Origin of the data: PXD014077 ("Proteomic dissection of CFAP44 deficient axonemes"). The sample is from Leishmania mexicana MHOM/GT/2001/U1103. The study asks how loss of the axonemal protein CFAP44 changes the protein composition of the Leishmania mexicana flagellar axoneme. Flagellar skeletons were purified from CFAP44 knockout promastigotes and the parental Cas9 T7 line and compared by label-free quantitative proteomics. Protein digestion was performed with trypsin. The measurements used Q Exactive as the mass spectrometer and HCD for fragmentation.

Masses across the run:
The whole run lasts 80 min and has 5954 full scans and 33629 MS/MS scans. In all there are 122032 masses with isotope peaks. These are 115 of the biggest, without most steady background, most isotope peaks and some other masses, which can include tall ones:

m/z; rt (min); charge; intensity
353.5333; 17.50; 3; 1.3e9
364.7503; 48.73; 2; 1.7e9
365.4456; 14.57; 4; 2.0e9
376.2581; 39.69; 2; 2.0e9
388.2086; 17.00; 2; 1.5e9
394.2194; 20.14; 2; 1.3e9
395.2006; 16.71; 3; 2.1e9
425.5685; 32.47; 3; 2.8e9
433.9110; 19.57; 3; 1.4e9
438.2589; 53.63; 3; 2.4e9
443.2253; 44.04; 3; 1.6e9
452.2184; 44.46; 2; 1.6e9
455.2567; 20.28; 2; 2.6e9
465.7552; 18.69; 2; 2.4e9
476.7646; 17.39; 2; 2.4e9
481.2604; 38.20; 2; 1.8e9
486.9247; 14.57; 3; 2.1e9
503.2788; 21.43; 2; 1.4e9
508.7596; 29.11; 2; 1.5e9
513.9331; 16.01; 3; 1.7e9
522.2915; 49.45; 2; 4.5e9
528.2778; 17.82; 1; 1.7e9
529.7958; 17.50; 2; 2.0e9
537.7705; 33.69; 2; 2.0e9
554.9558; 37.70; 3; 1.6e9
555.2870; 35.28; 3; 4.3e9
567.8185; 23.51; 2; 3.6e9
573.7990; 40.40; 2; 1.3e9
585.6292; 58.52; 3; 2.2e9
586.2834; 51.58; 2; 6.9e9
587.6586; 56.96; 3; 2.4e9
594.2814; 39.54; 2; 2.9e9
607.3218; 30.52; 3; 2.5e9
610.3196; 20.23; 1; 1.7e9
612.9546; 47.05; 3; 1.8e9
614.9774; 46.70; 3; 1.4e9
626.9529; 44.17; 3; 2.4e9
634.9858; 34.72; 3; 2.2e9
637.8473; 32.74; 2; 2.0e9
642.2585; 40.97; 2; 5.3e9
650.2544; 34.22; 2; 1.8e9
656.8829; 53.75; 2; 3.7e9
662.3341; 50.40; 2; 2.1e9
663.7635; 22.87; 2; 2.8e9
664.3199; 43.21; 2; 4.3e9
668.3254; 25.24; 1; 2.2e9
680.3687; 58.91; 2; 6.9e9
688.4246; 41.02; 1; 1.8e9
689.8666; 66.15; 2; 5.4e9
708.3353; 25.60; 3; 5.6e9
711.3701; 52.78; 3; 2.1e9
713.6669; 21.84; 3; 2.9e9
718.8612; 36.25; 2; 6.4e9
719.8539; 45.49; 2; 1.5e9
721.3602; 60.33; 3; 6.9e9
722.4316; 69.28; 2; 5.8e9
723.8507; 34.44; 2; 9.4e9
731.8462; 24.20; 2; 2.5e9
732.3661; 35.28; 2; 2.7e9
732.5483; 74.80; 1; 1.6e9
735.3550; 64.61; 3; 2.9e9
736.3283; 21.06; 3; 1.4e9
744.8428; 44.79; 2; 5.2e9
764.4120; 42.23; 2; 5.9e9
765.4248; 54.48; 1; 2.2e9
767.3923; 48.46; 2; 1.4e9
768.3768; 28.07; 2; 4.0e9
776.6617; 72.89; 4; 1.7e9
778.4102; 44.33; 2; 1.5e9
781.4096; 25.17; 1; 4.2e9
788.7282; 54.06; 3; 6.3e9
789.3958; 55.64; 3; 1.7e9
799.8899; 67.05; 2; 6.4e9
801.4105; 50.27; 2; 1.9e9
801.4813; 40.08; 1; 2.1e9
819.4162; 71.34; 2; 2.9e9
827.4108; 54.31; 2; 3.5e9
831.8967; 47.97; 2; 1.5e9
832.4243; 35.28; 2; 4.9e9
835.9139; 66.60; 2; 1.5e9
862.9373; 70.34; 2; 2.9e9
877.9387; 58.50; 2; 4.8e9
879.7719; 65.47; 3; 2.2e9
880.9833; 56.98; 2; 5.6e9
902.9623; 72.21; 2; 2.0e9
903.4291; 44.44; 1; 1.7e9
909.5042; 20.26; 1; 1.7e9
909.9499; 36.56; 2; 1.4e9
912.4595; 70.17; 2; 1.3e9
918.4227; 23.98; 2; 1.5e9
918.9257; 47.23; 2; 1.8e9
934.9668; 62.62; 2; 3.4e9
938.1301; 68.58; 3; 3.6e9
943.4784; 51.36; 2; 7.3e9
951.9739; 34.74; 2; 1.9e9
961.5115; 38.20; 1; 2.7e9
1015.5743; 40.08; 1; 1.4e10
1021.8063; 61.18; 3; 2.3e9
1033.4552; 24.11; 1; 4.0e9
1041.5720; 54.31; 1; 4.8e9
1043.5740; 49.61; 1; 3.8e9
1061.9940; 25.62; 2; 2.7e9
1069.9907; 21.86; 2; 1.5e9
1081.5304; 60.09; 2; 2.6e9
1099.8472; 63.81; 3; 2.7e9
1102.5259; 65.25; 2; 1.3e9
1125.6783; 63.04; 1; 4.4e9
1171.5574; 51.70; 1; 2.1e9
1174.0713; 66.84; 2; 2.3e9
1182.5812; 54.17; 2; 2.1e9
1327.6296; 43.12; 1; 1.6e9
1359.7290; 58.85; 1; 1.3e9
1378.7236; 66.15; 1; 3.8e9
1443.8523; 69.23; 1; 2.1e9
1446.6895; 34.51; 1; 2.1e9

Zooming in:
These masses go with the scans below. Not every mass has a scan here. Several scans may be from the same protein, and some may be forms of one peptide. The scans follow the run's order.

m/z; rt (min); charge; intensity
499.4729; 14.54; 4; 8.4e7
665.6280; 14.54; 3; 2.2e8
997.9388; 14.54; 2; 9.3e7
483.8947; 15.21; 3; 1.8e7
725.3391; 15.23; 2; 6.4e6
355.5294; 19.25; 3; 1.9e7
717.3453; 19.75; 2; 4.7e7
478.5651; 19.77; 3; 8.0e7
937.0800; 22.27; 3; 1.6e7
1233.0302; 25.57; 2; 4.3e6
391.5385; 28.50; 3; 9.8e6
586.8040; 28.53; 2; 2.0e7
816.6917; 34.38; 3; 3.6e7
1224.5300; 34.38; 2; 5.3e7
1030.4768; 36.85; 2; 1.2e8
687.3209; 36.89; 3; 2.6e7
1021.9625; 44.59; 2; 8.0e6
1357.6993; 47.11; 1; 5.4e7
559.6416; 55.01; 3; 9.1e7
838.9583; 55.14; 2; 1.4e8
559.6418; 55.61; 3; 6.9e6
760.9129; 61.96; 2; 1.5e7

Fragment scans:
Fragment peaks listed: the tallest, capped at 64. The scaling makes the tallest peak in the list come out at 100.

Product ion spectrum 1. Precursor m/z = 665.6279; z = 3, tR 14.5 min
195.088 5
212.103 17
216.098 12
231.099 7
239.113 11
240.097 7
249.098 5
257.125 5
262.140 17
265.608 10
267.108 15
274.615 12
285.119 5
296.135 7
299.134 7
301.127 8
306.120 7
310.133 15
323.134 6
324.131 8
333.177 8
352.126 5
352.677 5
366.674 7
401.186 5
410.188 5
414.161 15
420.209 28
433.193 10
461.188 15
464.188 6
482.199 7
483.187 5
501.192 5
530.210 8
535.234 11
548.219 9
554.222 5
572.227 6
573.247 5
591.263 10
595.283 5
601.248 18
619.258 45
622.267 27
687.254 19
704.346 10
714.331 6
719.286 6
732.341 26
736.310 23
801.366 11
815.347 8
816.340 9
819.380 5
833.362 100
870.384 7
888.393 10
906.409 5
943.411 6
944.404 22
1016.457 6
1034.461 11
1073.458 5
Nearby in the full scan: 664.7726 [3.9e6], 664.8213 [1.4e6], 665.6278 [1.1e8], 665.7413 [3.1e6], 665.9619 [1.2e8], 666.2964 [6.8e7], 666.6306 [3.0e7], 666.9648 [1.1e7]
Peak assignments:
mz,ion
262.140,y2
333.177,y3
420.209,y4
535.234,y5
622.267,y6
736.310,y7
833.362,y8
267.108,b2
324.131,b3
461.188,b4
231.099,b4^2
548.219,b5
274.615,b5^2
619.258,b6
310.133,b6^2
732.341,b7
366.674,b7^2
819.380,b8
410.188,b8^2
906.409,b9
1034.461,b10
719.286,y7-NH3
815.347,y8-H2O
816.340,y8-NH3
943.411,y9-H2O
944.404,y9-NH3
249.098,b2-H2O
306.120,b3-H2O
530.210,b5-H2O
265.608,b5-H2O^2
601.248,b6-H2O
301.127,b6-H2O^2
714.331,b7-H2O
801.366,b8-H2O
401.186,b8-H2O^2
888.393,b9-H2O
1016.457,b10-H2O
573.247,b11-NH3^2
239.113,a2
296.135,a3
433.193,a4
591.263,a6
704.346,a7
195.088,internal-GH
212.103,internal-PN
216.098,internal-SQ
257.125,internal-QQ
299.134,internal-PNS
414.161,internal-PNSD
501.192,internal-PNSDS
572.227,internal-PNSDSA
Matches:
1) HEGHSAISSQQPNSDSADK (0.90)

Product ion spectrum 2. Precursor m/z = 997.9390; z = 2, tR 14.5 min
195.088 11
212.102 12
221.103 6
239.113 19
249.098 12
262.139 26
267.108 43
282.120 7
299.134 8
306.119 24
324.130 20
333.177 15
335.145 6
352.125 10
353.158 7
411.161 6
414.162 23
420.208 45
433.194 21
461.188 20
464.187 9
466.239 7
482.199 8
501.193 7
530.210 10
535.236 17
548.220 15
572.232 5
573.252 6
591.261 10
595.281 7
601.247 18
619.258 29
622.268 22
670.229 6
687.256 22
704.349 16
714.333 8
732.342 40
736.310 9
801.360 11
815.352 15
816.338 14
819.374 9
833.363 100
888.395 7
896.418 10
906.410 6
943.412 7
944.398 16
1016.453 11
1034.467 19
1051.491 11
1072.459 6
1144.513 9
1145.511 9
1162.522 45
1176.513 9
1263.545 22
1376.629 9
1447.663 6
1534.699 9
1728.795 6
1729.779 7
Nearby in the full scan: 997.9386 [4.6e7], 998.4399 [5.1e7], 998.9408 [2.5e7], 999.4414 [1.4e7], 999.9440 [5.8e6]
The same neutral mass as scan 1, in a different charge state and at about the same time. Shared peaks include scan 1's b10, y2, y3, y4, y5, y6, y7 and y8.
Peak assignments:
mz,ion
262.139,y2
333.177,y3
420.208,y4
535.236,y5
622.268,y6
736.310,y7
833.363,y8
1176.513,y11
1263.545,y12
1376.629,y13
1447.663,y14
1534.699,y15
267.108,b2
324.130,b3
461.188,b4
548.220,b5
619.258,b6
732.342,b7
819.374,b8
906.410,b9
1034.467,b10
1162.522,b11
815.352,y8-H2O
816.338,y8-NH3
943.412,y9-H2O
944.398,y9-NH3
1072.459,y10-NH3
249.098,b2-H2O
306.119,b3-H2O
530.210,b5-H2O
601.247,b6-H2O
714.333,b7-H2O
801.360,b8-H2O
888.395,b9-H2O
1016.453,b10-H2O
1144.513,b11-H2O
573.252,b11-NH3^2
239.113,a2
433.194,a4
591.261,a6
704.349,a7
195.088,internal-GH
212.102,internal-PN
282.120,internal-GHS
299.134,internal-PNS
353.158,internal-GHSA
411.161,internal-EGHS
414.162,internal-PNSD
501.193,internal-PNSDS
572.232,internal-PNSDSA
1145.511,b11-H2O M+1
Matches:
1) HEGHSAISSQQPNSDSADK (0.90)

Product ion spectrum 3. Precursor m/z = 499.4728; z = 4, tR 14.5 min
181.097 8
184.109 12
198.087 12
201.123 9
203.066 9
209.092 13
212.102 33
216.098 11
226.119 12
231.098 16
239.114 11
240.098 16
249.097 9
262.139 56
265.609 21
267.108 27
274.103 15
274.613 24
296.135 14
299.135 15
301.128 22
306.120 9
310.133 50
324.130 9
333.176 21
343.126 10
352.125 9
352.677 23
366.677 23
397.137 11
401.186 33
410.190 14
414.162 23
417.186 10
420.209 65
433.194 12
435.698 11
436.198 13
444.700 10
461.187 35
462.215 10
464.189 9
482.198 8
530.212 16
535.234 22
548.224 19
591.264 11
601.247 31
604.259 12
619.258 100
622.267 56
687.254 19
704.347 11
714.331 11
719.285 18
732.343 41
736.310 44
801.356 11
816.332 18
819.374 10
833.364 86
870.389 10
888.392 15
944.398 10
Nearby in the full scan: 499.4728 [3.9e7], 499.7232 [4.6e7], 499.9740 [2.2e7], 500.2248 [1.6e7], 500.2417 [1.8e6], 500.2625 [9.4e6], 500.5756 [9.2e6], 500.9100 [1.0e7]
The same neutral mass as scan 1, in a different charge state and at about the same time. Shared peaks include scan 1's b8^2, y2, y3, y4, y5, y6, y7 and y8.
Peak assignments:
mz,ion
262.139,y2
333.176,y3
420.209,y4
535.234,y5
622.267,y6
736.310,y7
833.364,y8
417.186,y8^2
267.108,b2
324.130,b3
461.187,b4
231.098,b4^2
548.224,b5
274.613,b5^2
619.258,b6
310.133,b6^2
732.343,b7
366.677,b7^2
819.374,b8
410.190,b8^2
604.259,y6-H2O
719.285,y7-NH3
816.332,y8-NH3
944.398,y9-NH3
249.097,b2-H2O
306.120,b3-H2O
530.212,b5-H2O
265.609,b5-H2O^2
601.247,b6-H2O
301.128,b6-H2O^2
714.331,b7-H2O
801.356,b8-H2O
401.186,b8-H2O^2
888.392,b9-H2O
444.700,b9-H2O^2
239.114,a2
296.135,a3
433.194,a4
591.264,a6
704.347,a7
184.109,internal-PN-CO
198.087,internal-SQ-H2O
201.123,internal-IS
203.066,internal-SD
212.102,internal-PN
216.098,internal-SQ
226.119,internal-QP
274.103,internal-DSA
299.135,internal-PNS
414.162,internal-PNSD
Matches:
1) HEGHSAISSQQPNSDSADK (0.90)

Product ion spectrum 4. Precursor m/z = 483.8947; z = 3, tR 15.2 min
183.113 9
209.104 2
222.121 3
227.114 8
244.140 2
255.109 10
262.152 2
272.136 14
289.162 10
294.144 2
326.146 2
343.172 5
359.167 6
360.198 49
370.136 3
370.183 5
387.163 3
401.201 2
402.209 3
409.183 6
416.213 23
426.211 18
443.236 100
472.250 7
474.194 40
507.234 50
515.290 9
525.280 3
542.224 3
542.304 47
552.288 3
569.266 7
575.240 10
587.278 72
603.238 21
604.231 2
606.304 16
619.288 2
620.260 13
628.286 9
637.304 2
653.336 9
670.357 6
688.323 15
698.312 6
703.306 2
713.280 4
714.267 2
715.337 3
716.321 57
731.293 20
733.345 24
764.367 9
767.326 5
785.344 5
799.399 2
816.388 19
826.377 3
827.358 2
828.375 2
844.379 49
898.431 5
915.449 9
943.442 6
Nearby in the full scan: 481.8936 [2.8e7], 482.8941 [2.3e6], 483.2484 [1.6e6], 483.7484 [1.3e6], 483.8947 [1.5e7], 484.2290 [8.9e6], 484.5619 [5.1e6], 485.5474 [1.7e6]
Peak assignments:
mz,ion
289.162,y2
360.198,y3
507.234,y4
606.304,y5
472.250,b4
587.278,b5
294.144,b5^2
716.321,b6
844.379,b7
943.442,b8
272.136,y2-NH3
343.172,y3-NH3
443.236,y4-CH4SO
542.304,y5-CH4SO
359.167,y6-NH3^2
799.399,y7-CH4SO
183.113,b2-H2O
569.266,b5-H2O
698.312,b6-H2O
827.358,b7-NH3
688.323,a6
816.388,a7
915.449,a8
244.140,internal-SR
387.163,internal-RDD
474.194,internal-SRDD
Matches:
1) ISRDDEQVM[Oxidation]ANR (0.99)

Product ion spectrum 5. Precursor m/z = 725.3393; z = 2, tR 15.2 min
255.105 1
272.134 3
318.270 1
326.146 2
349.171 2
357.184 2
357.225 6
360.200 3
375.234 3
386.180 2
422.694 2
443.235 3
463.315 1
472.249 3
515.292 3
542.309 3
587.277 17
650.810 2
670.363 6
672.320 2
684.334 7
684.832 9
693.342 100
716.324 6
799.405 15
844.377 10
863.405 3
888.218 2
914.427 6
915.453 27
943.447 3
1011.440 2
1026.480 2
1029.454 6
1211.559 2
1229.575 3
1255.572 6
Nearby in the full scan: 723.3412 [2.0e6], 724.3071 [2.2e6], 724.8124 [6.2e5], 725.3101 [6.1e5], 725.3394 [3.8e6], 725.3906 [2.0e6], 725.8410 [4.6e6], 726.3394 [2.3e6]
The same neutral mass as scan 4, in a different charge state and at about the same time. Shared peaks include that scan's b4, b5, b6, b7, b8 and y3.
Peak assignments:
mz,ion
360.200,y3
863.405,y7
357.225,b3
472.249,b4
587.277,b5
716.324,b6
844.377,b7
422.694,b7^2
943.447,b8
272.134,y2-NH3
443.235,y4-CH4SO
542.309,y5-CH4SO
670.363,y6-CH4SO
799.405,y7-CH4SO
914.427,y8-CH4SO
1029.454,y9-CH4SO
1026.480,b9-CH4SO
1211.559,b11-CH4SO
915.453,a8
693.342,precursor-CH4SO^2
Matches:
1) ISRDDEQVM[Oxidation]ANR (0.99)

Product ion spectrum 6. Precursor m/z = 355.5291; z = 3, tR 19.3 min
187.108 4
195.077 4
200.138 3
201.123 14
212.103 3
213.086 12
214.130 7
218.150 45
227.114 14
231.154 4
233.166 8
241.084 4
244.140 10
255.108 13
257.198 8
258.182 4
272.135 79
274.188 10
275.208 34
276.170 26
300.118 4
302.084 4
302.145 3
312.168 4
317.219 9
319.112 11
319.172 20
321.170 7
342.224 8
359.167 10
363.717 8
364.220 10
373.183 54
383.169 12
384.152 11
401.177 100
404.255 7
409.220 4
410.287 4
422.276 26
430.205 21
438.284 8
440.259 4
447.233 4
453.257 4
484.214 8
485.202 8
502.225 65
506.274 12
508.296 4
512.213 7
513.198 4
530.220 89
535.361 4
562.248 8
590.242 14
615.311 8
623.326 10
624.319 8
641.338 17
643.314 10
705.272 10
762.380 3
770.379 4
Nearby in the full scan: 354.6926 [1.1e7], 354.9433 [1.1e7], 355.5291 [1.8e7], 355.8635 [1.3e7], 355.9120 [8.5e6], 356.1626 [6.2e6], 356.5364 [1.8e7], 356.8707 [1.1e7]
Peak assignments:
mz,ion
275.208,y2
422.276,y3
535.361,y4
272.135,b2
401.177,b3
530.220,b4
257.198,y2-H2O
258.182,y2-NH3
255.108,b2-NH3
383.169,b3-H2O
384.152,b3-NH3
512.213,b4-H2O
513.198,b4-NH3
244.140,a2
373.183,a3
502.225,a4
276.170,internal-FK
Matches:
1) RDEELFKK (0.99)

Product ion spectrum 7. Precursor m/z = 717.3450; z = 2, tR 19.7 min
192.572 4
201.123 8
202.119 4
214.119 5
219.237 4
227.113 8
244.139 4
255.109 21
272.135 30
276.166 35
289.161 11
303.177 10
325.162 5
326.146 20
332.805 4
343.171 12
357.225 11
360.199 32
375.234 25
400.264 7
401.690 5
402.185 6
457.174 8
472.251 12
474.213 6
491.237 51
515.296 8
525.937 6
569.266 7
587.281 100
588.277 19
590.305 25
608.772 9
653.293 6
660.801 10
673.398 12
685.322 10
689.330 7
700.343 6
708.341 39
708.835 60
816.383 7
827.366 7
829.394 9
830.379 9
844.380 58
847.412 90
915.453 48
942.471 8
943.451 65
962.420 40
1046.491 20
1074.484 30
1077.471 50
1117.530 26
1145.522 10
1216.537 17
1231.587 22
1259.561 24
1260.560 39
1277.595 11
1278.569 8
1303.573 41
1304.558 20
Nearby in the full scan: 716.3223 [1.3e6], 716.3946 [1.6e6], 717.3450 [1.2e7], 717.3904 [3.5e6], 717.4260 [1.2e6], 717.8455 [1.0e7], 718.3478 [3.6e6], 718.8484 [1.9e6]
Compared with scan 4, this peptide measures about 15.99 Da lighter. The peaks in common include scan 4's b4, b5, b7, b8, y2 and y3. Moved by the same mass: scan 4's y4 to 491.237, y5 to 590.305.
Peak assignments:
mz,ion
289.161,y2
360.199,y3
491.237,y4
590.305,y5
847.412,y7
962.420,y8
1077.471,y9
660.801,y11^2
201.123,b2
357.225,b3
472.251,b4
587.281,b5
844.380,b7
943.451,b8
1074.484,b9
1145.522,b10
1259.561,b11
272.135,y2-NH3
343.171,y3-NH3
474.213,y4-NH3
829.394,y7-H2O
830.379,y7-NH3
1216.537,y10-NH3
608.772,y10-NH3^2
1303.573,y11-NH3
569.266,b5-H2O
827.366,b7-NH3
816.383,a7
915.453,a8
1046.491,a9
1117.530,a10
708.341,precursor-H2O^2
708.835,precursor-NH3^2
244.139,internal-SR
Matches:
1) ISRDDEQVMANR (0.99)

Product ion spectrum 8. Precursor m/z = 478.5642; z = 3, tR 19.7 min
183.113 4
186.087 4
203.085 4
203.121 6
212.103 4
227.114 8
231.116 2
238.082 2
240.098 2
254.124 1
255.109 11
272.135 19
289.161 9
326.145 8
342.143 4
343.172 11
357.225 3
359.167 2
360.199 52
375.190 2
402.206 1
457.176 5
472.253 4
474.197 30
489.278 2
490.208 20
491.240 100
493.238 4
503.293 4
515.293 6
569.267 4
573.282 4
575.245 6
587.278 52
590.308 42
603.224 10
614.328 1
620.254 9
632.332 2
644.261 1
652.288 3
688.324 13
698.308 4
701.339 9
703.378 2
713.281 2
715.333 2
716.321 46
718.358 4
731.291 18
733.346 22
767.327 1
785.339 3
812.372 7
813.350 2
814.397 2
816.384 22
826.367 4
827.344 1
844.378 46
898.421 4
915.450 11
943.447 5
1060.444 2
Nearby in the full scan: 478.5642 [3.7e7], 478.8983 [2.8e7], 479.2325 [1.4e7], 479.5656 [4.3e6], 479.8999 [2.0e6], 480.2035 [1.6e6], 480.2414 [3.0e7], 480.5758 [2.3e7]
Same neutral mass as scan 7, at another charge and at about the same time. Shared peaks include that scan's b4, b5, b7, b8, y2, y3, y4 and y5.
Peak assignments:
mz,ion
289.161,y2
360.199,y3
491.240,y4
590.308,y5
357.225,b3
472.253,b4
587.278,b5
716.321,b6
844.378,b7
943.447,b8
272.135,y2-NH3
343.172,y3-NH3
573.282,y5-NH3
701.339,y6-NH3
1060.444,y9-NH3
652.288,y11-NH3^2
183.113,b2-H2O
569.267,b5-H2O
698.308,b6-H2O
826.367,b7-H2O
827.344,b7-NH3
688.324,a6
816.384,a7
915.450,a8
186.087,internal-AN
203.085,internal-MA
203.121,internal-VM-CO
231.116,internal-VM
359.167,internal-SRD
474.197,internal-SRDD
Matches:
1) ISRDDEQVMANR (0.99)

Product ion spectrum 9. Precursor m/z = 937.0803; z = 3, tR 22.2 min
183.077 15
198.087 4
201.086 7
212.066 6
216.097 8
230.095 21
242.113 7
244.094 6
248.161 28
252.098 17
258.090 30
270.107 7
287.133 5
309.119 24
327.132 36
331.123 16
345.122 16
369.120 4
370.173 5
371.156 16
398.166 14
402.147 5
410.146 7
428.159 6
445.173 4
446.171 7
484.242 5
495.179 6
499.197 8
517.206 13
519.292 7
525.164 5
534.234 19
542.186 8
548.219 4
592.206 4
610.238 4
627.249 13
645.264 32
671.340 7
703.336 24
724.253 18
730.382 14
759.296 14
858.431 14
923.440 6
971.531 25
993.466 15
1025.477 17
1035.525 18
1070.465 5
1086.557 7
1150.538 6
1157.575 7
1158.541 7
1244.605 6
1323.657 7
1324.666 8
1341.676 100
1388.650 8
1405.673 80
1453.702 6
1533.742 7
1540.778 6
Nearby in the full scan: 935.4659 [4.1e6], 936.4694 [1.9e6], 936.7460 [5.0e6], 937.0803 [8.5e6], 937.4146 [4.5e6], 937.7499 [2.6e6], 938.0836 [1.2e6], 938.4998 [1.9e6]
Peak assignments:
mz,ion
248.161,y2
519.292,y4
1035.525,y8
1150.538,y9
1405.673,y12
703.336,y12^2
1533.742,y13
1025.477,y18^2
201.086,b2
759.296,b8
730.382,y6-CH4SO
971.531,y8-CH4SO
1086.557,y9-CH4SO
1341.676,y12-CH4SO
1388.650,y12-NH3
671.340,y12-CH4SO^2
1540.778,y14-CH4SO
993.466,y18-CH4SO^2
183.077,b2-H2O
270.107,b3-H2O
327.132,b4-H2O
398.166,b5-H2O
627.249,b7-H2O
198.087,internal-ASG-H2O
216.097,internal-ASG
244.094,internal-GAD
287.133,internal-ASGA
331.123,internal-SGAD
345.122,internal-PC[Carbamidomethyl]S
371.156,internal-PSAD
446.171,internal-PC[Carbamidomethyl]ST
484.242,internal-PSADL
517.206,internal-PC[Carbamidomethyl]STA
645.264,internal-PC[Carbamidomethyl]STAQ
Matches:
1) EASGADNNPC[Carbamidomethyl]STAQPSADLQQM[Oxidation]RDTK at M+1 (0.90)

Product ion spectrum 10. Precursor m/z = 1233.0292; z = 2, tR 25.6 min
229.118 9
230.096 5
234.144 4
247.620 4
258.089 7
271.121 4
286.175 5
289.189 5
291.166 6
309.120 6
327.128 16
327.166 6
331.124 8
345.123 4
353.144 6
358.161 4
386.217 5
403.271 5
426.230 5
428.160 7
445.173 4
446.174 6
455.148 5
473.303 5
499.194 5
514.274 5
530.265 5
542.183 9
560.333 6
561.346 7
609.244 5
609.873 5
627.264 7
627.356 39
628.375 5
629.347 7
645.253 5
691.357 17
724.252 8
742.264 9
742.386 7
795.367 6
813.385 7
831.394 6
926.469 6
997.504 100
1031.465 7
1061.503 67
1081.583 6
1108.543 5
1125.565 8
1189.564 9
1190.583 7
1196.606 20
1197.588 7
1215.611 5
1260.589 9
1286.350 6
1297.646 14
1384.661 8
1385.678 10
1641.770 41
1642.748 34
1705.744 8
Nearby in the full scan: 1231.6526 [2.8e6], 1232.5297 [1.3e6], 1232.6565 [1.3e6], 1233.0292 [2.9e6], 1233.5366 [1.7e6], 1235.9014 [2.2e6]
Peak assignments:
mz,ion
691.357,y5
1061.503,y9
1189.564,y10
1260.589,y11
1705.744,y15
645.253,b7
386.217,y3-CH4SO
514.274,y4-CH4SO
627.356,y5-CH4SO
742.386,y6-CH4SO
997.504,y9-CH4SO
1125.565,y10-CH4SO
1196.606,y11-CH4SO
1297.646,y12-CH4SO
1641.770,y15-CH4SO
327.128,b4-H2O
742.264,b8-NH3
331.124,internal-SGAD
345.123,internal-PC[Carbamidomethyl]S
Matches:
1) EASGADNNPC[Carbamidomethyl]STAQPSADLQQM[Oxidation]R at M+1 (0.85)
2) something else (0.15)

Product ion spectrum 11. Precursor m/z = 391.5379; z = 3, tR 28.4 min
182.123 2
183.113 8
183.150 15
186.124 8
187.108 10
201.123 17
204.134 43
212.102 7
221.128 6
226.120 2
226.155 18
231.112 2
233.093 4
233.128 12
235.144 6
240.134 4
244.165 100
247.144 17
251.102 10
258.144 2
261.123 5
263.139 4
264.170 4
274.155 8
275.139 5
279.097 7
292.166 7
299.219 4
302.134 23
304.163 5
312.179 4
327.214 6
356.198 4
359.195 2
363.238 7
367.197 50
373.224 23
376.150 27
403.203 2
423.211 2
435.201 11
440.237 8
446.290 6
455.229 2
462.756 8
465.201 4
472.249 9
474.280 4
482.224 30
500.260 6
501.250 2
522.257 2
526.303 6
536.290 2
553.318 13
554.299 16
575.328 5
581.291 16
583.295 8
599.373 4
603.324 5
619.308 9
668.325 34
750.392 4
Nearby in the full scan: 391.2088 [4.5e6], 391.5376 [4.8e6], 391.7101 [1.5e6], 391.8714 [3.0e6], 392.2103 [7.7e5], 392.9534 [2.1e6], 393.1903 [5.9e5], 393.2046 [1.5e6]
Peak assignments:
mz,ion
244.165,y2
359.195,y3
522.257,y4
619.308,y5
292.166,b2
554.299,b4
226.155,y2-H2O
274.155,b2-H2O
275.139,b2-NH3
373.224,b3-H2O
536.290,b4-H2O
264.170,a2
363.238,a3
526.303,a4
376.150,internal-PYD
Matches:
1) KYVYPYDPK (0.99)

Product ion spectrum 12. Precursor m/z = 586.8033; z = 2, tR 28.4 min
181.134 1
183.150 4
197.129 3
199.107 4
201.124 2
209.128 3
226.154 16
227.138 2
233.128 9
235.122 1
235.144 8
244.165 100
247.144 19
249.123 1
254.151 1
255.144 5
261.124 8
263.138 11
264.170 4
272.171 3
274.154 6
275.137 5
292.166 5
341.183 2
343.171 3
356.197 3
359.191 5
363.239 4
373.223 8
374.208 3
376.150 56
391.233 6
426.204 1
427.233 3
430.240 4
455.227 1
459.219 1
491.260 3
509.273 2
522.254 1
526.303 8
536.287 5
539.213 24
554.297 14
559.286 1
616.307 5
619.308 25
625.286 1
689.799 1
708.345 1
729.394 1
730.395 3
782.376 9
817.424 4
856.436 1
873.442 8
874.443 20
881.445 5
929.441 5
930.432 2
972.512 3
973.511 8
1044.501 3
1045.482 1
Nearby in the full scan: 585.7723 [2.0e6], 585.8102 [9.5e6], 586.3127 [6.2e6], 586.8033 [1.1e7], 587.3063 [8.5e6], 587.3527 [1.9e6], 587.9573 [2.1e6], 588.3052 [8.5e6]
The same neutral mass as scan 11, at another charge and at about the same time. The peaks in common include scan 11's b2, b4, y2, y3, y4 and y5.
Peak assignments:
mz,ion
244.165,y2
359.191,y3
522.254,y4
619.308,y5
782.376,y6
881.445,y7
1044.501,y8
292.166,b2
391.233,b3
554.297,b4
929.441,b7
226.154,y2-H2O
227.138,y2-NH3
341.183,y3-H2O
274.154,b2-H2O
275.137,b2-NH3
373.223,b3-H2O
374.208,b3-NH3
536.287,b4-H2O
264.170,a2
363.239,a3
526.303,a4
233.128,internal-YP-CO
235.144,internal-YV-CO
261.124,internal-YP
263.138,internal-YV
376.150,internal-PYD
426.204,internal-YVY
539.213,internal-YPYD
Matches:
1) KYVYPYDPK (0.99)
Likely interfering peptide: TPVGSLGESAPR/2 at m/z 585.81, with b2 199.107, y2 272.171, y4 430.240, y5 559.286, y6 616.307, y9 873.442, y10 972.512

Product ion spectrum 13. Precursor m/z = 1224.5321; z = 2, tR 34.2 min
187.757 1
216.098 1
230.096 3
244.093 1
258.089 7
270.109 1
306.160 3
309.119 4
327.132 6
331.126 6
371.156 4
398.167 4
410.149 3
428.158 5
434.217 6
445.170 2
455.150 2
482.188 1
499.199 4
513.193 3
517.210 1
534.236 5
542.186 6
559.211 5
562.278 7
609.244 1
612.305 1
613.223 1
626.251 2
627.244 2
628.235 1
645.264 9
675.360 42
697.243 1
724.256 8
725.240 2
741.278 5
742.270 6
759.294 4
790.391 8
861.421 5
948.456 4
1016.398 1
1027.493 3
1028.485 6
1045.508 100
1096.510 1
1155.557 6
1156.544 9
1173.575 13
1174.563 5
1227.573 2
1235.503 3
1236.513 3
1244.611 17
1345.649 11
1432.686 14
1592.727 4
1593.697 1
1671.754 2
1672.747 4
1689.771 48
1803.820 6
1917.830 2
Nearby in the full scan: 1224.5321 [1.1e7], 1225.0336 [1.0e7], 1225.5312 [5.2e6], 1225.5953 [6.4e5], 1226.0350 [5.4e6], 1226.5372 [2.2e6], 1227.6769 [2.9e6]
Peak assignments:
mz,ion
306.160,y2
434.217,y3
562.278,y4
675.360,y5
790.391,y6
861.421,y7
948.456,y8
1045.508,y9
1173.575,y10
1244.611,y11
1345.649,y12
1432.686,y13
1592.727,y14
1689.771,y15
1803.820,y16
1917.830,y17
759.294,b8
1027.493,y9-H2O
1028.485,y9-NH3
1155.557,y10-H2O
1156.544,y10-NH3
1227.573,y11-NH3
1671.754,y15-H2O
1672.747,y15-NH3
270.109,b3-H2O
327.132,b4-H2O
398.167,b5-H2O
513.193,b6-H2O
627.244,b7-H2O
741.278,b8-H2O
742.270,b8-NH3
216.098,internal-ASG
230.096,internal-PC[Carbamidomethyl]-CO
244.093,internal-GAD
258.089,internal-PC[Carbamidomethyl]
331.126,internal-SGAD
371.156,internal-PSAD
517.210,internal-PC[Carbamidomethyl]STA
645.264,internal-PC[Carbamidomethyl]STAQ
Matches:
1) EASGADNNPC[Carbamidomethyl]STAQPSADLQQMR (0.99)

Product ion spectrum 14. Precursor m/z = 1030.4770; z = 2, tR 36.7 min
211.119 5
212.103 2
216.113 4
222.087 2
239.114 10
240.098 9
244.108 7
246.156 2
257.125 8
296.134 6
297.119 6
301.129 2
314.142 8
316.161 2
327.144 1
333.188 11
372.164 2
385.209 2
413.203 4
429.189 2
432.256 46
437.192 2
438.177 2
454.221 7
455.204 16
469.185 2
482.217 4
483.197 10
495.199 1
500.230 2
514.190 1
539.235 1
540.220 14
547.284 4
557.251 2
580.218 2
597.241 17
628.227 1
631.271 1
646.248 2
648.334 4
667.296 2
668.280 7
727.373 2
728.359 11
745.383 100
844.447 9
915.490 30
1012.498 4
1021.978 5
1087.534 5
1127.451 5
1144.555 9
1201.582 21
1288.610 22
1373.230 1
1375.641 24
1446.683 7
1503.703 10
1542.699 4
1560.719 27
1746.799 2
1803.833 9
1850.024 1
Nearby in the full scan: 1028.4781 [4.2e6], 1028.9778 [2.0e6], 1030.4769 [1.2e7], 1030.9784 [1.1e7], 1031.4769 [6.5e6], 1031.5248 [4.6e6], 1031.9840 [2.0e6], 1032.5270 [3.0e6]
Peak assignments:
mz,ion
246.156,y2
333.188,y3
432.256,y4
547.284,y5
648.334,y6
745.383,y7
844.447,y8
915.490,y9
1087.534,y11
1144.555,y12
1201.582,y13
1288.610,y14
1375.641,y15
1446.683,y16
1503.703,y17
1560.719,y18
1746.799,y19
1803.833,y20
257.125,b2
314.142,b3
500.230,b4
557.251,b5
316.161,y3-NH3
727.373,y7-H2O
728.359,y7-NH3
1012.498,y10-H2O
1542.699,y18-H2O
239.114,b2-H2O
240.098,b2-NH3
296.134,b3-H2O
297.119,b3-NH3
482.217,b4-H2O
483.197,b4-NH3
539.235,b5-H2O
540.220,b5-NH3
597.241,b6-NH3
667.296,b7-H2O
668.280,b7-NH3
1127.451,b13-H2O
216.113,internal-GW-CO
244.108,internal-GW
301.129,internal-GWG
372.164,internal-QGW
413.203,internal-VPTD
429.189,internal-QGWG
Matches:
1) QQGWGGASSGGGDAVPTDVSAR (0.99)

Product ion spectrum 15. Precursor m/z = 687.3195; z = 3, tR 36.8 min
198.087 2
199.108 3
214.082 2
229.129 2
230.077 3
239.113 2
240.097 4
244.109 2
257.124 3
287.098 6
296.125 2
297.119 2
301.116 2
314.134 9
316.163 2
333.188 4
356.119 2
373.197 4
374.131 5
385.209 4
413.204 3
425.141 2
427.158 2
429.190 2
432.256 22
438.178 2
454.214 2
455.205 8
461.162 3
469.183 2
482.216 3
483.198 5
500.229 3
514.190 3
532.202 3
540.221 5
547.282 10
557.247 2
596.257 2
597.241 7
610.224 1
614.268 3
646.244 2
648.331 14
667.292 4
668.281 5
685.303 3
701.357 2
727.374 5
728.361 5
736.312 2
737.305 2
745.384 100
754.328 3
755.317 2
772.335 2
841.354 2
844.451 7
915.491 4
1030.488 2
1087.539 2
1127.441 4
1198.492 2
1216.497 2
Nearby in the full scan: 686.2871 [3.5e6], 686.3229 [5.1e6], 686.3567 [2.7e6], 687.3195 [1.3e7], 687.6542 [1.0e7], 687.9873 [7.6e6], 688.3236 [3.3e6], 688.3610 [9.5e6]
The same neutral mass as scan 14, in a different charge state and at about the same time. The peaks in common include scan 14's y3, y4, y5, y6, y7, y8, y9 and y11.
Peak assignments:
mz,ion
333.188,y3
432.256,y4
547.282,y5
648.331,y6
745.384,y7
373.197,y7^2
844.451,y8
915.491,y9
1087.539,y11
257.124,b2
500.229,b4
557.247,b5
614.268,b6
685.303,b7
772.335,b8
1216.497,b14
316.163,y3-NH3
727.374,y7-H2O
728.361,y7-NH3
239.113,b2-H2O
240.097,b2-NH3
297.119,b3-NH3
482.216,b4-H2O
483.198,b4-NH3
540.221,b5-NH3
596.257,b6-H2O
597.241,b6-NH3
667.292,b7-H2O
668.281,b7-NH3
754.328,b8-H2O
755.317,b8-NH3
841.354,b9-H2O
1127.441,b13-H2O
1198.492,b14-H2O
229.129,a2
199.108,internal-PT
230.077,internal-GGD
244.109,internal-GW
287.098,internal-GGGD
296.125,internal-PTD-H2O
301.116,internal-GGDA
314.134,internal-PTD
413.204,internal-VPTD
429.190,internal-QGWG
Matches:
1) QQGWGGASSGGGDAVPTDVSAR (0.99)

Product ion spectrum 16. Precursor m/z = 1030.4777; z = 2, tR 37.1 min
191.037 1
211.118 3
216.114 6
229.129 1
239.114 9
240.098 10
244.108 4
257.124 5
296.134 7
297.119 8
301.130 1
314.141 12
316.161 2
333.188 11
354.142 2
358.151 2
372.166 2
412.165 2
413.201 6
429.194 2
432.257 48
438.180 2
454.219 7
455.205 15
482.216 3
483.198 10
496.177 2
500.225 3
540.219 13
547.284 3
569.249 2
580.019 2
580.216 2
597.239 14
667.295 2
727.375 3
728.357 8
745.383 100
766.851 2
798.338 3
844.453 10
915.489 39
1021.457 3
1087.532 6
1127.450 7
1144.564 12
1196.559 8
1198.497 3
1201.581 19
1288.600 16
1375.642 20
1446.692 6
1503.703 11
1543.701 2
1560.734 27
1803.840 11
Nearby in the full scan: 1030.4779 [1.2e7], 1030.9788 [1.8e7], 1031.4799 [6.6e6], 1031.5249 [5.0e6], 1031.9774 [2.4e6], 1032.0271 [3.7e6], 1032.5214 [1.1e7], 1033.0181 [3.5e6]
Same precursor as scan 14 and at about the same time. Shared peaks include that scan's y12, y13, y14, y15, y16, y17, y18 and y20.
Peak assignments:
mz,ion
333.188,y3
432.257,y4
547.284,y5
745.383,y7
844.453,y8
915.489,y9
1087.532,y11
1144.564,y12
1201.581,y13
1288.600,y14
1375.642,y15
1446.692,y16
1503.703,y17
1560.734,y18
1803.840,y20
257.124,b2
314.141,b3
500.225,b4
316.161,y3-NH3
727.375,y7-H2O
728.357,y7-NH3
1543.701,y18-NH3
239.114,b2-H2O
240.098,b2-NH3
296.134,b3-H2O
297.119,b3-NH3
482.216,b4-H2O
483.198,b4-NH3
540.219,b5-NH3
597.239,b6-NH3
667.295,b7-H2O
1127.450,b13-H2O
1198.497,b14-H2O
229.129,a2
216.114,internal-GW-CO
244.108,internal-GW
301.130,internal-GWG
358.151,internal-GWGG
372.166,internal-QGW
413.201,internal-VPTD
Matches:
1) QQGWGGASSGGGDAVPTDVSAR (0.99)

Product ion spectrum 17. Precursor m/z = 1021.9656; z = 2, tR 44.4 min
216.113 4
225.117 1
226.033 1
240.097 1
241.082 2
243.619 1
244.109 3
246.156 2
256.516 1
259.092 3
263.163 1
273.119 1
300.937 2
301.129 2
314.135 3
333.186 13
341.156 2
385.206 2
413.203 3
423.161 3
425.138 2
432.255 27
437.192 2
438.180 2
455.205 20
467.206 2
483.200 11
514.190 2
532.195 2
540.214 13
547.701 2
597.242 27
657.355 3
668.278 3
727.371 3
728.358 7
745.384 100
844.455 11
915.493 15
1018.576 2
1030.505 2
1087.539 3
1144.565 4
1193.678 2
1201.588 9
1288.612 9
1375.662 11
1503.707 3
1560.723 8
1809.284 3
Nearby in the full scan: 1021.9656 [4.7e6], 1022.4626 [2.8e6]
Relative to scan 15, this peptide measures about 17.02 Da lighter. Shared peaks include that scan's y3, y4, y7, y8, y9 and y11. Moved by the same mass: that scan's b2 to 240.097, b4 to 483.200, b5 to 540.214, b6 to 597.242, b7 to 668.278.
Peak assignments:
mz,ion
246.156,y2
333.186,y3
432.255,y4
745.384,y7
844.455,y8
915.493,y9
1030.505,y10
1087.539,y11
1144.565,y12
1201.588,y13
1288.612,y14
1375.662,y15
1503.707,y17
1560.723,y18
240.097,b2
483.200,b4
540.214,b5
597.242,b6
668.278,b7
727.371,y7-H2O
728.358,y7-NH3
455.205,a4
216.113,internal-GW-CO
244.109,internal-GW
273.119,internal-GGAS
301.129,internal-GWG
314.135,internal-PTD
413.203,internal-VPTD
Matches:
1) [Gln->pyro-Glu]-QQGWGGASSGGGDAVPTDVSAR (0.99)

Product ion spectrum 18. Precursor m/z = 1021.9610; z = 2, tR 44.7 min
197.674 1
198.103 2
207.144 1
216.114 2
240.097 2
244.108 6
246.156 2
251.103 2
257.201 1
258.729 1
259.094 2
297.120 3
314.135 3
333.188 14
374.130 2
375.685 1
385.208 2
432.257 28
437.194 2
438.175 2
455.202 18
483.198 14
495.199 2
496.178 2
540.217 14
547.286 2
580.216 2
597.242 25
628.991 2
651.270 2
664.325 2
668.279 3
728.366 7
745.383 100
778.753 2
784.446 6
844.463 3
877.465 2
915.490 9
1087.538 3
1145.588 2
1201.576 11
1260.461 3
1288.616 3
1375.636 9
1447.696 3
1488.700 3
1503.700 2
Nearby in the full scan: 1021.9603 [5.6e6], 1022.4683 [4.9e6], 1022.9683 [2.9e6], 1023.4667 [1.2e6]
Same precursor as scan 17 and at about the same time. Recurring here: that scan's y4, y7, y9, y11, y13, y14, y15 and y17.
Peak assignments:
mz,ion
246.156,y2
333.188,y3
432.257,y4
547.286,y5
745.383,y7
915.490,y9
1087.538,y11
1201.576,y13
1288.616,y14
1375.636,y15
1503.700,y17
240.097,b2
297.120,b3
483.198,b4
540.217,b5
597.242,b6
668.279,b7
580.216,b6-NH3
455.202,a4
216.114,internal-GW-CO
244.108,internal-GW
314.135,internal-PTD
Matches:
1) [Gln->pyro-Glu]-QQGWGGASSGGGDAVPTDVSAR (0.99)

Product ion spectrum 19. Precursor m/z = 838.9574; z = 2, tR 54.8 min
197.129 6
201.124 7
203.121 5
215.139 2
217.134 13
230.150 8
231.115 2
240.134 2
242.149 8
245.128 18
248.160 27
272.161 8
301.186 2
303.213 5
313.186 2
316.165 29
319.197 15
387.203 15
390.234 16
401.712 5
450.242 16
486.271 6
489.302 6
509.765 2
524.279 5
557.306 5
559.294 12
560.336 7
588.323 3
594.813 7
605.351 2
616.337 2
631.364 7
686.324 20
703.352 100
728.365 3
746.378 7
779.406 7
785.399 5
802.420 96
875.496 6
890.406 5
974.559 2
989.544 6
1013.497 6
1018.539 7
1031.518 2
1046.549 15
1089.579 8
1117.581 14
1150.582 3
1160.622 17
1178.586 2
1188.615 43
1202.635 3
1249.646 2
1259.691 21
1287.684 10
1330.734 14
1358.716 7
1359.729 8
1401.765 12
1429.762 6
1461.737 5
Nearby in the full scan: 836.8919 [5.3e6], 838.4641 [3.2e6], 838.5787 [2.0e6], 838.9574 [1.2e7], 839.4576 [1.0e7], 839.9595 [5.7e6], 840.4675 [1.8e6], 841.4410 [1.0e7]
Peak assignments:
mz,ion
248.160,y2
319.197,y3
390.234,y4
489.302,y5
560.336,y6
875.496,y9
974.559,y10
1089.579,y11
1259.691,y13
588.323,b6
703.352,b7
802.420,b8
401.712,b8^2
450.242,b9^2
1046.549,b10
1117.581,b11
559.294,b11^2
1188.615,b12
594.813,b12^2
1287.684,b13
1358.716,b14
1429.762,b15
230.150,y2-H2O
301.186,y3-H2O
686.324,b7-NH3
785.399,b8-NH3
1018.539,a10
1160.622,a12
1401.765,a15
197.129,internal-VP
217.134,internal-PF-CO
242.149,internal-AAV
245.128,internal-PF
313.186,internal-AAVA
316.165,internal-PFA
387.203,internal-PFAA
486.271,internal-PFAAV
557.306,internal-PFAAVA
1359.729,b14 M+1
Matches:
1) RFGGAVDVPFAAVAATK (0.99)

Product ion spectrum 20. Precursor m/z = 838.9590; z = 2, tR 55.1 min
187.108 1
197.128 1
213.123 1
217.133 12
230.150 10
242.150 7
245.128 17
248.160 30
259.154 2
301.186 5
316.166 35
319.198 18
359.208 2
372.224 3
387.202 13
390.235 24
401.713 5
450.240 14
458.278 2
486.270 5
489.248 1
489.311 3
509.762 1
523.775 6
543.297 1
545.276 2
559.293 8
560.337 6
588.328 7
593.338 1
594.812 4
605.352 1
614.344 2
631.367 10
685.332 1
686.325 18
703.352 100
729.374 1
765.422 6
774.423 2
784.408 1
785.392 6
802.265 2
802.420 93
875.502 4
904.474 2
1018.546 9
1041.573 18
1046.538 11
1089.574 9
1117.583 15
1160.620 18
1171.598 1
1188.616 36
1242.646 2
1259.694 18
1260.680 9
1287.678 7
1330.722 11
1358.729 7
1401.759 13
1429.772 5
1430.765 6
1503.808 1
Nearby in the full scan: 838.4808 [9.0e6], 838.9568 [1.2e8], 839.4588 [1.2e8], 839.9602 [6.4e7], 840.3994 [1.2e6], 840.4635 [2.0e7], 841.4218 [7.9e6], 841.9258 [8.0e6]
The same precursor as scan 19 and at about the same time. Recurring here: scan 19's y2, y3, y4, y5, y6, y9, y11 and y13.
Peak assignments:
mz,ion
248.160,y2
319.198,y3
390.235,y4
489.311,y5
560.337,y6
631.367,y7
875.502,y9
1089.574,y11
1259.694,y13
489.248,b5
588.328,b6
703.352,b7
802.420,b8
401.713,b8^2
450.240,b9^2
1046.538,b10
523.775,b10^2
1117.583,b11
559.293,b11^2
1188.616,b12
594.812,b12^2
1287.678,b13
1358.729,b14
1429.772,b15
230.150,y2-H2O
301.186,y3-H2O
372.224,y4-H2O
614.344,y7-NH3
1503.808,y16-NH3
685.332,b7-H2O
686.325,b7-NH3
784.408,b8-H2O
785.392,b8-NH3
1171.598,b12-NH3
774.423,a8
1018.546,a10
1160.620,a12
1330.722,a14
1401.759,a15
197.128,internal-VP
217.133,internal-PF-CO
242.150,internal-AAV
245.128,internal-PF
316.166,internal-PFA
387.202,internal-PFAA
486.270,internal-PFAAV
1430.765,b15 M+1
Matches:
1) RFGGAVDVPFAAVAATK (0.99)

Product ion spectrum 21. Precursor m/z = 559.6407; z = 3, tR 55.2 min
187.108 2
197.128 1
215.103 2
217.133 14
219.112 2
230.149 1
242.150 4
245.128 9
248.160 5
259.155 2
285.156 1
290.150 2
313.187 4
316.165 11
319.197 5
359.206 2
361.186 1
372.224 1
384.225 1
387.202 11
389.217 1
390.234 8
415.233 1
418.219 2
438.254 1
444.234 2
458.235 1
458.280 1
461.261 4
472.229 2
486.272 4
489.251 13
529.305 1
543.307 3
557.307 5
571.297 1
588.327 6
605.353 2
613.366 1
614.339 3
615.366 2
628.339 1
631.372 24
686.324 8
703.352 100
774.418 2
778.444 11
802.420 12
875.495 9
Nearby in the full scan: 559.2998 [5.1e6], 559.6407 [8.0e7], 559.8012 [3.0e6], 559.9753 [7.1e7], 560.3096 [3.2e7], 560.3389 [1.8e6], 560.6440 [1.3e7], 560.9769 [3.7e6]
Same neutral mass as scan 19, in a different charge state and at about the same time. Recurring here: that scan's b6, b7, b8, y2, y3, y4 and y9.
Peak assignments:
mz,ion
248.160,y2
319.197,y3
390.234,y4
631.372,y7
778.444,y8
875.495,y9
438.254,y9^2
418.219,b4
489.251,b5
245.128,b5^2
588.327,b6
703.352,b7
802.420,b8
230.149,y2-H2O
372.224,y4-H2O
187.108,y4-NH3^2
543.307,y6-NH3
613.366,y7-H2O
472.229,b5-NH3
571.297,b6-NH3
686.324,b7-NH3
461.261,a5
197.128,internal-VP
215.103,internal-VD
219.112,internal-FA
242.150,internal-AAV
285.156,internal-GGAV
290.150,internal-FAA
313.187,internal-AAVA
316.165,internal-PFA
387.202,internal-PFAA
389.217,internal-FAAV
415.233,internal-VPFA
486.272,internal-PFAAV
557.307,internal-PFAAVA
Matches:
1) RFGGAVDVPFAAVAATK (0.99)

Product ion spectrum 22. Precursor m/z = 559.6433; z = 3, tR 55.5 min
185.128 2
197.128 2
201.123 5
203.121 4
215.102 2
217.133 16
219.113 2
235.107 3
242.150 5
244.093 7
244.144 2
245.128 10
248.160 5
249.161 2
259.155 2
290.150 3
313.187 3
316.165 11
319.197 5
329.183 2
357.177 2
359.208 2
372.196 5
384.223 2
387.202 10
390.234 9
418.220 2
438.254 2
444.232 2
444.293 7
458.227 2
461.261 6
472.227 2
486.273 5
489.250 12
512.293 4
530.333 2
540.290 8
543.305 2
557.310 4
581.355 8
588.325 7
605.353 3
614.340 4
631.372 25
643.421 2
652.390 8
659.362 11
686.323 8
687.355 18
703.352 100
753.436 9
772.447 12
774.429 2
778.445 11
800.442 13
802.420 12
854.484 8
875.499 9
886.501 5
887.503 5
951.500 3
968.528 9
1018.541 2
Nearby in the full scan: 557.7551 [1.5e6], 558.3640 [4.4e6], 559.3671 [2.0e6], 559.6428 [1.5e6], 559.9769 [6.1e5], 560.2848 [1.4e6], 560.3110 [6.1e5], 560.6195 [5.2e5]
Same neutral mass as scan 20, in a different charge state and at about the same time. Recurring here: scan 20's b6, b7, b8, y2, y3, y4, y7 and y9.
Peak assignments:
mz,ion
248.160,y2
319.197,y3
390.234,y4
631.372,y7
778.445,y8
875.499,y9
438.254,y9^2
418.220,b4
588.325,b6
703.352,b7
802.420,b8
472.227,b5-NH3
686.323,b7-NH3
774.429,a8
197.128,internal-VP
215.102,internal-VD
217.133,internal-PF-CO
219.113,internal-FA
242.150,internal-AAV
245.128,internal-PF
290.150,internal-FAA
313.187,internal-AAVA
316.165,internal-PFA
387.202,internal-PFAA
486.273,internal-PFAAV
557.310,internal-PFAAVA
Matches:
1) RFGGAVDVPFAAVAATK (0.99)

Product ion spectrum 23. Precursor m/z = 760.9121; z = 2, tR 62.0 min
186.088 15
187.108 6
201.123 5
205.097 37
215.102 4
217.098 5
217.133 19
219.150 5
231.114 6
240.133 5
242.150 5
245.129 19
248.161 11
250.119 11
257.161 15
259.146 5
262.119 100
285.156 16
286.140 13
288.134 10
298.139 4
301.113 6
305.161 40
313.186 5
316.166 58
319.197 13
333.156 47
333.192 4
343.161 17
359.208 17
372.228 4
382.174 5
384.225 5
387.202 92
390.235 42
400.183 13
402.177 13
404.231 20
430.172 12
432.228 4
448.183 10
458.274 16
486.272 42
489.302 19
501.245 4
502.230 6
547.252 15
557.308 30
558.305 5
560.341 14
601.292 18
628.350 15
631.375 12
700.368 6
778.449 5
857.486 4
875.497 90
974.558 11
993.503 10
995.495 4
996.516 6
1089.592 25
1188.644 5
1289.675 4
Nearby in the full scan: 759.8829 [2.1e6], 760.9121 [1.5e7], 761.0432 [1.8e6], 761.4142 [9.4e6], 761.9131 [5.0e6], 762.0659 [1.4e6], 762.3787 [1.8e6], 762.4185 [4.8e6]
Compared with scan 19, the neutral mass is about 156.09 Da lighter. Shared peaks include scan 19's y2, y3, y4, y5, y6, y9, y10 and y11. Moved by the same mass: scan 19's b6 to 432.228 (b5 here), b7 to 547.252 (b6 here).
Peak assignments:
mz,ion
248.161,y2
319.197,y3
390.235,y4
489.302,y5
560.341,y6
631.375,y7
778.449,y8
875.497,y9
974.558,y10
1089.592,y11
205.097,b2
262.119,b3
333.156,b4
432.228,b5
547.252,b6
372.228,y4-H2O
857.486,y9-H2O
305.161,a4
404.231,a5
186.088,internal-GGA
187.108,internal-VD-CO
215.102,internal-VD
217.133,internal-PF-CO
242.150,internal-AAV
245.129,internal-PF
285.156,internal-GGAV
286.140,internal-AVD
313.186,internal-AAVA
316.166,internal-PFA
343.161,internal-GAVD
387.202,internal-PFAA
486.272,internal-PFAAV
557.308,internal-PFAAVA
Matches:
1) FGGAVDVPFAAVAATK (0.99)

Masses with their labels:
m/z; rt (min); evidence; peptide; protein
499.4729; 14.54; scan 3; HEGHSAISSQQPNSDSADK; Soluble NSF attachment protein, SNAP family protein (E9AJJ4)
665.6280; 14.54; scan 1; HEGHSAISSQQPNSDSADK; Soluble NSF attachment protein, SNAP family protein (E9AJJ4)
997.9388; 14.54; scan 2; HEGHSAISSQQPNSDSADK; Soluble NSF attachment protein, SNAP family protein (E9AJJ4)
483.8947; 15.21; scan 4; ISRDDEQVM[Oxidation]ANR; Uncharacterized protein (E9ALW9)
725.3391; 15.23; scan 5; ISRDDEQVM[Oxidation]ANR; Uncharacterized protein (E9ALW9)
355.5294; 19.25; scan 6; RDEELFKK; Uncharacterized protein (E9ALW9)
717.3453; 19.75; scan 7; ISRDDEQVMANR; Uncharacterized protein (E9ALW9)
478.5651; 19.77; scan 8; ISRDDEQVMANR; Uncharacterized protein (E9ALW9)
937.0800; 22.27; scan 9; EASGADNNPC[Carbamidomethyl]STAQPSADLQQM[Oxidation]RDTK at M+1; Soluble NSF attachment protein, SNAP family protein (E9AJJ4)
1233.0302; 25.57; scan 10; EASGADNNPC[Carbamidomethyl]STAQPSADLQQM[Oxidation]R at M+1; Soluble NSF attachment protein, SNAP family protein (E9AJJ4)
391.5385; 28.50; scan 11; KYVYPYDPK; Uncharacterized protein (E9ALW9)
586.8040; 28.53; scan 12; KYVYPYDPK; Uncharacterized protein (E9ALW9)
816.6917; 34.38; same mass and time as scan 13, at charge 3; EASGADNNPC[Carbamidomethyl]STAQPSADLQQMR; Soluble NSF attachment protein, SNAP family protein (E9AJJ4)
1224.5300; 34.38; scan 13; EASGADNNPC[Carbamidomethyl]STAQPSADLQQMR; Soluble NSF attachment protein, SNAP family protein (E9AJJ4)
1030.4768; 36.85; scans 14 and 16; QQGWGGASSGGGDAVPTDVSAR; Soluble NSF attachment protein, SNAP family protein (E9AJJ4)
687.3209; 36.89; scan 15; QQGWGGASSGGGDAVPTDVSAR; Soluble NSF attachment protein, SNAP family protein (E9AJJ4)
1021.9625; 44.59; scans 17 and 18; [Gln->pyro-Glu]-QQGWGGASSGGGDAVPTDVSAR; Soluble NSF attachment protein, SNAP family protein (E9AJJ4)
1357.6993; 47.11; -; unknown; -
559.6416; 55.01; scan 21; RFGGAVDVPFAAVAATK; Soluble NSF attachment protein, SNAP family protein (E9AJJ4)
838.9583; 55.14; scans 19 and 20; RFGGAVDVPFAAVAATK; Soluble NSF attachment protein, SNAP family protein (E9AJJ4)
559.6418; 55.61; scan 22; RFGGAVDVPFAAVAATK; Soluble NSF attachment protein, SNAP family protein (E9AJJ4)
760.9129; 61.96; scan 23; FGGAVDVPFAAVAATK; Soluble NSF attachment protein, SNAP family protein (E9AJJ4)

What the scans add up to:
- Scans 1, 2, 3, 9, 10, 13, 14, 15, 16, 17, 18, 19, 20, 21, 22 and 23: 6 peptides of Soluble NSF attachment protein, SNAP family protein (LMXM_02_0310, E9AJJ4). These scans cover residues 35-56 and 72-133 of its 669 residues.
- Scans 4, 5, 6, 7, 8, 11 and 12: 3 peptides of Uncharacterized protein (LMXM_08_29_1030, E9ALW9). These scans cover residues 159-174 and 178-189 of its 197 residues.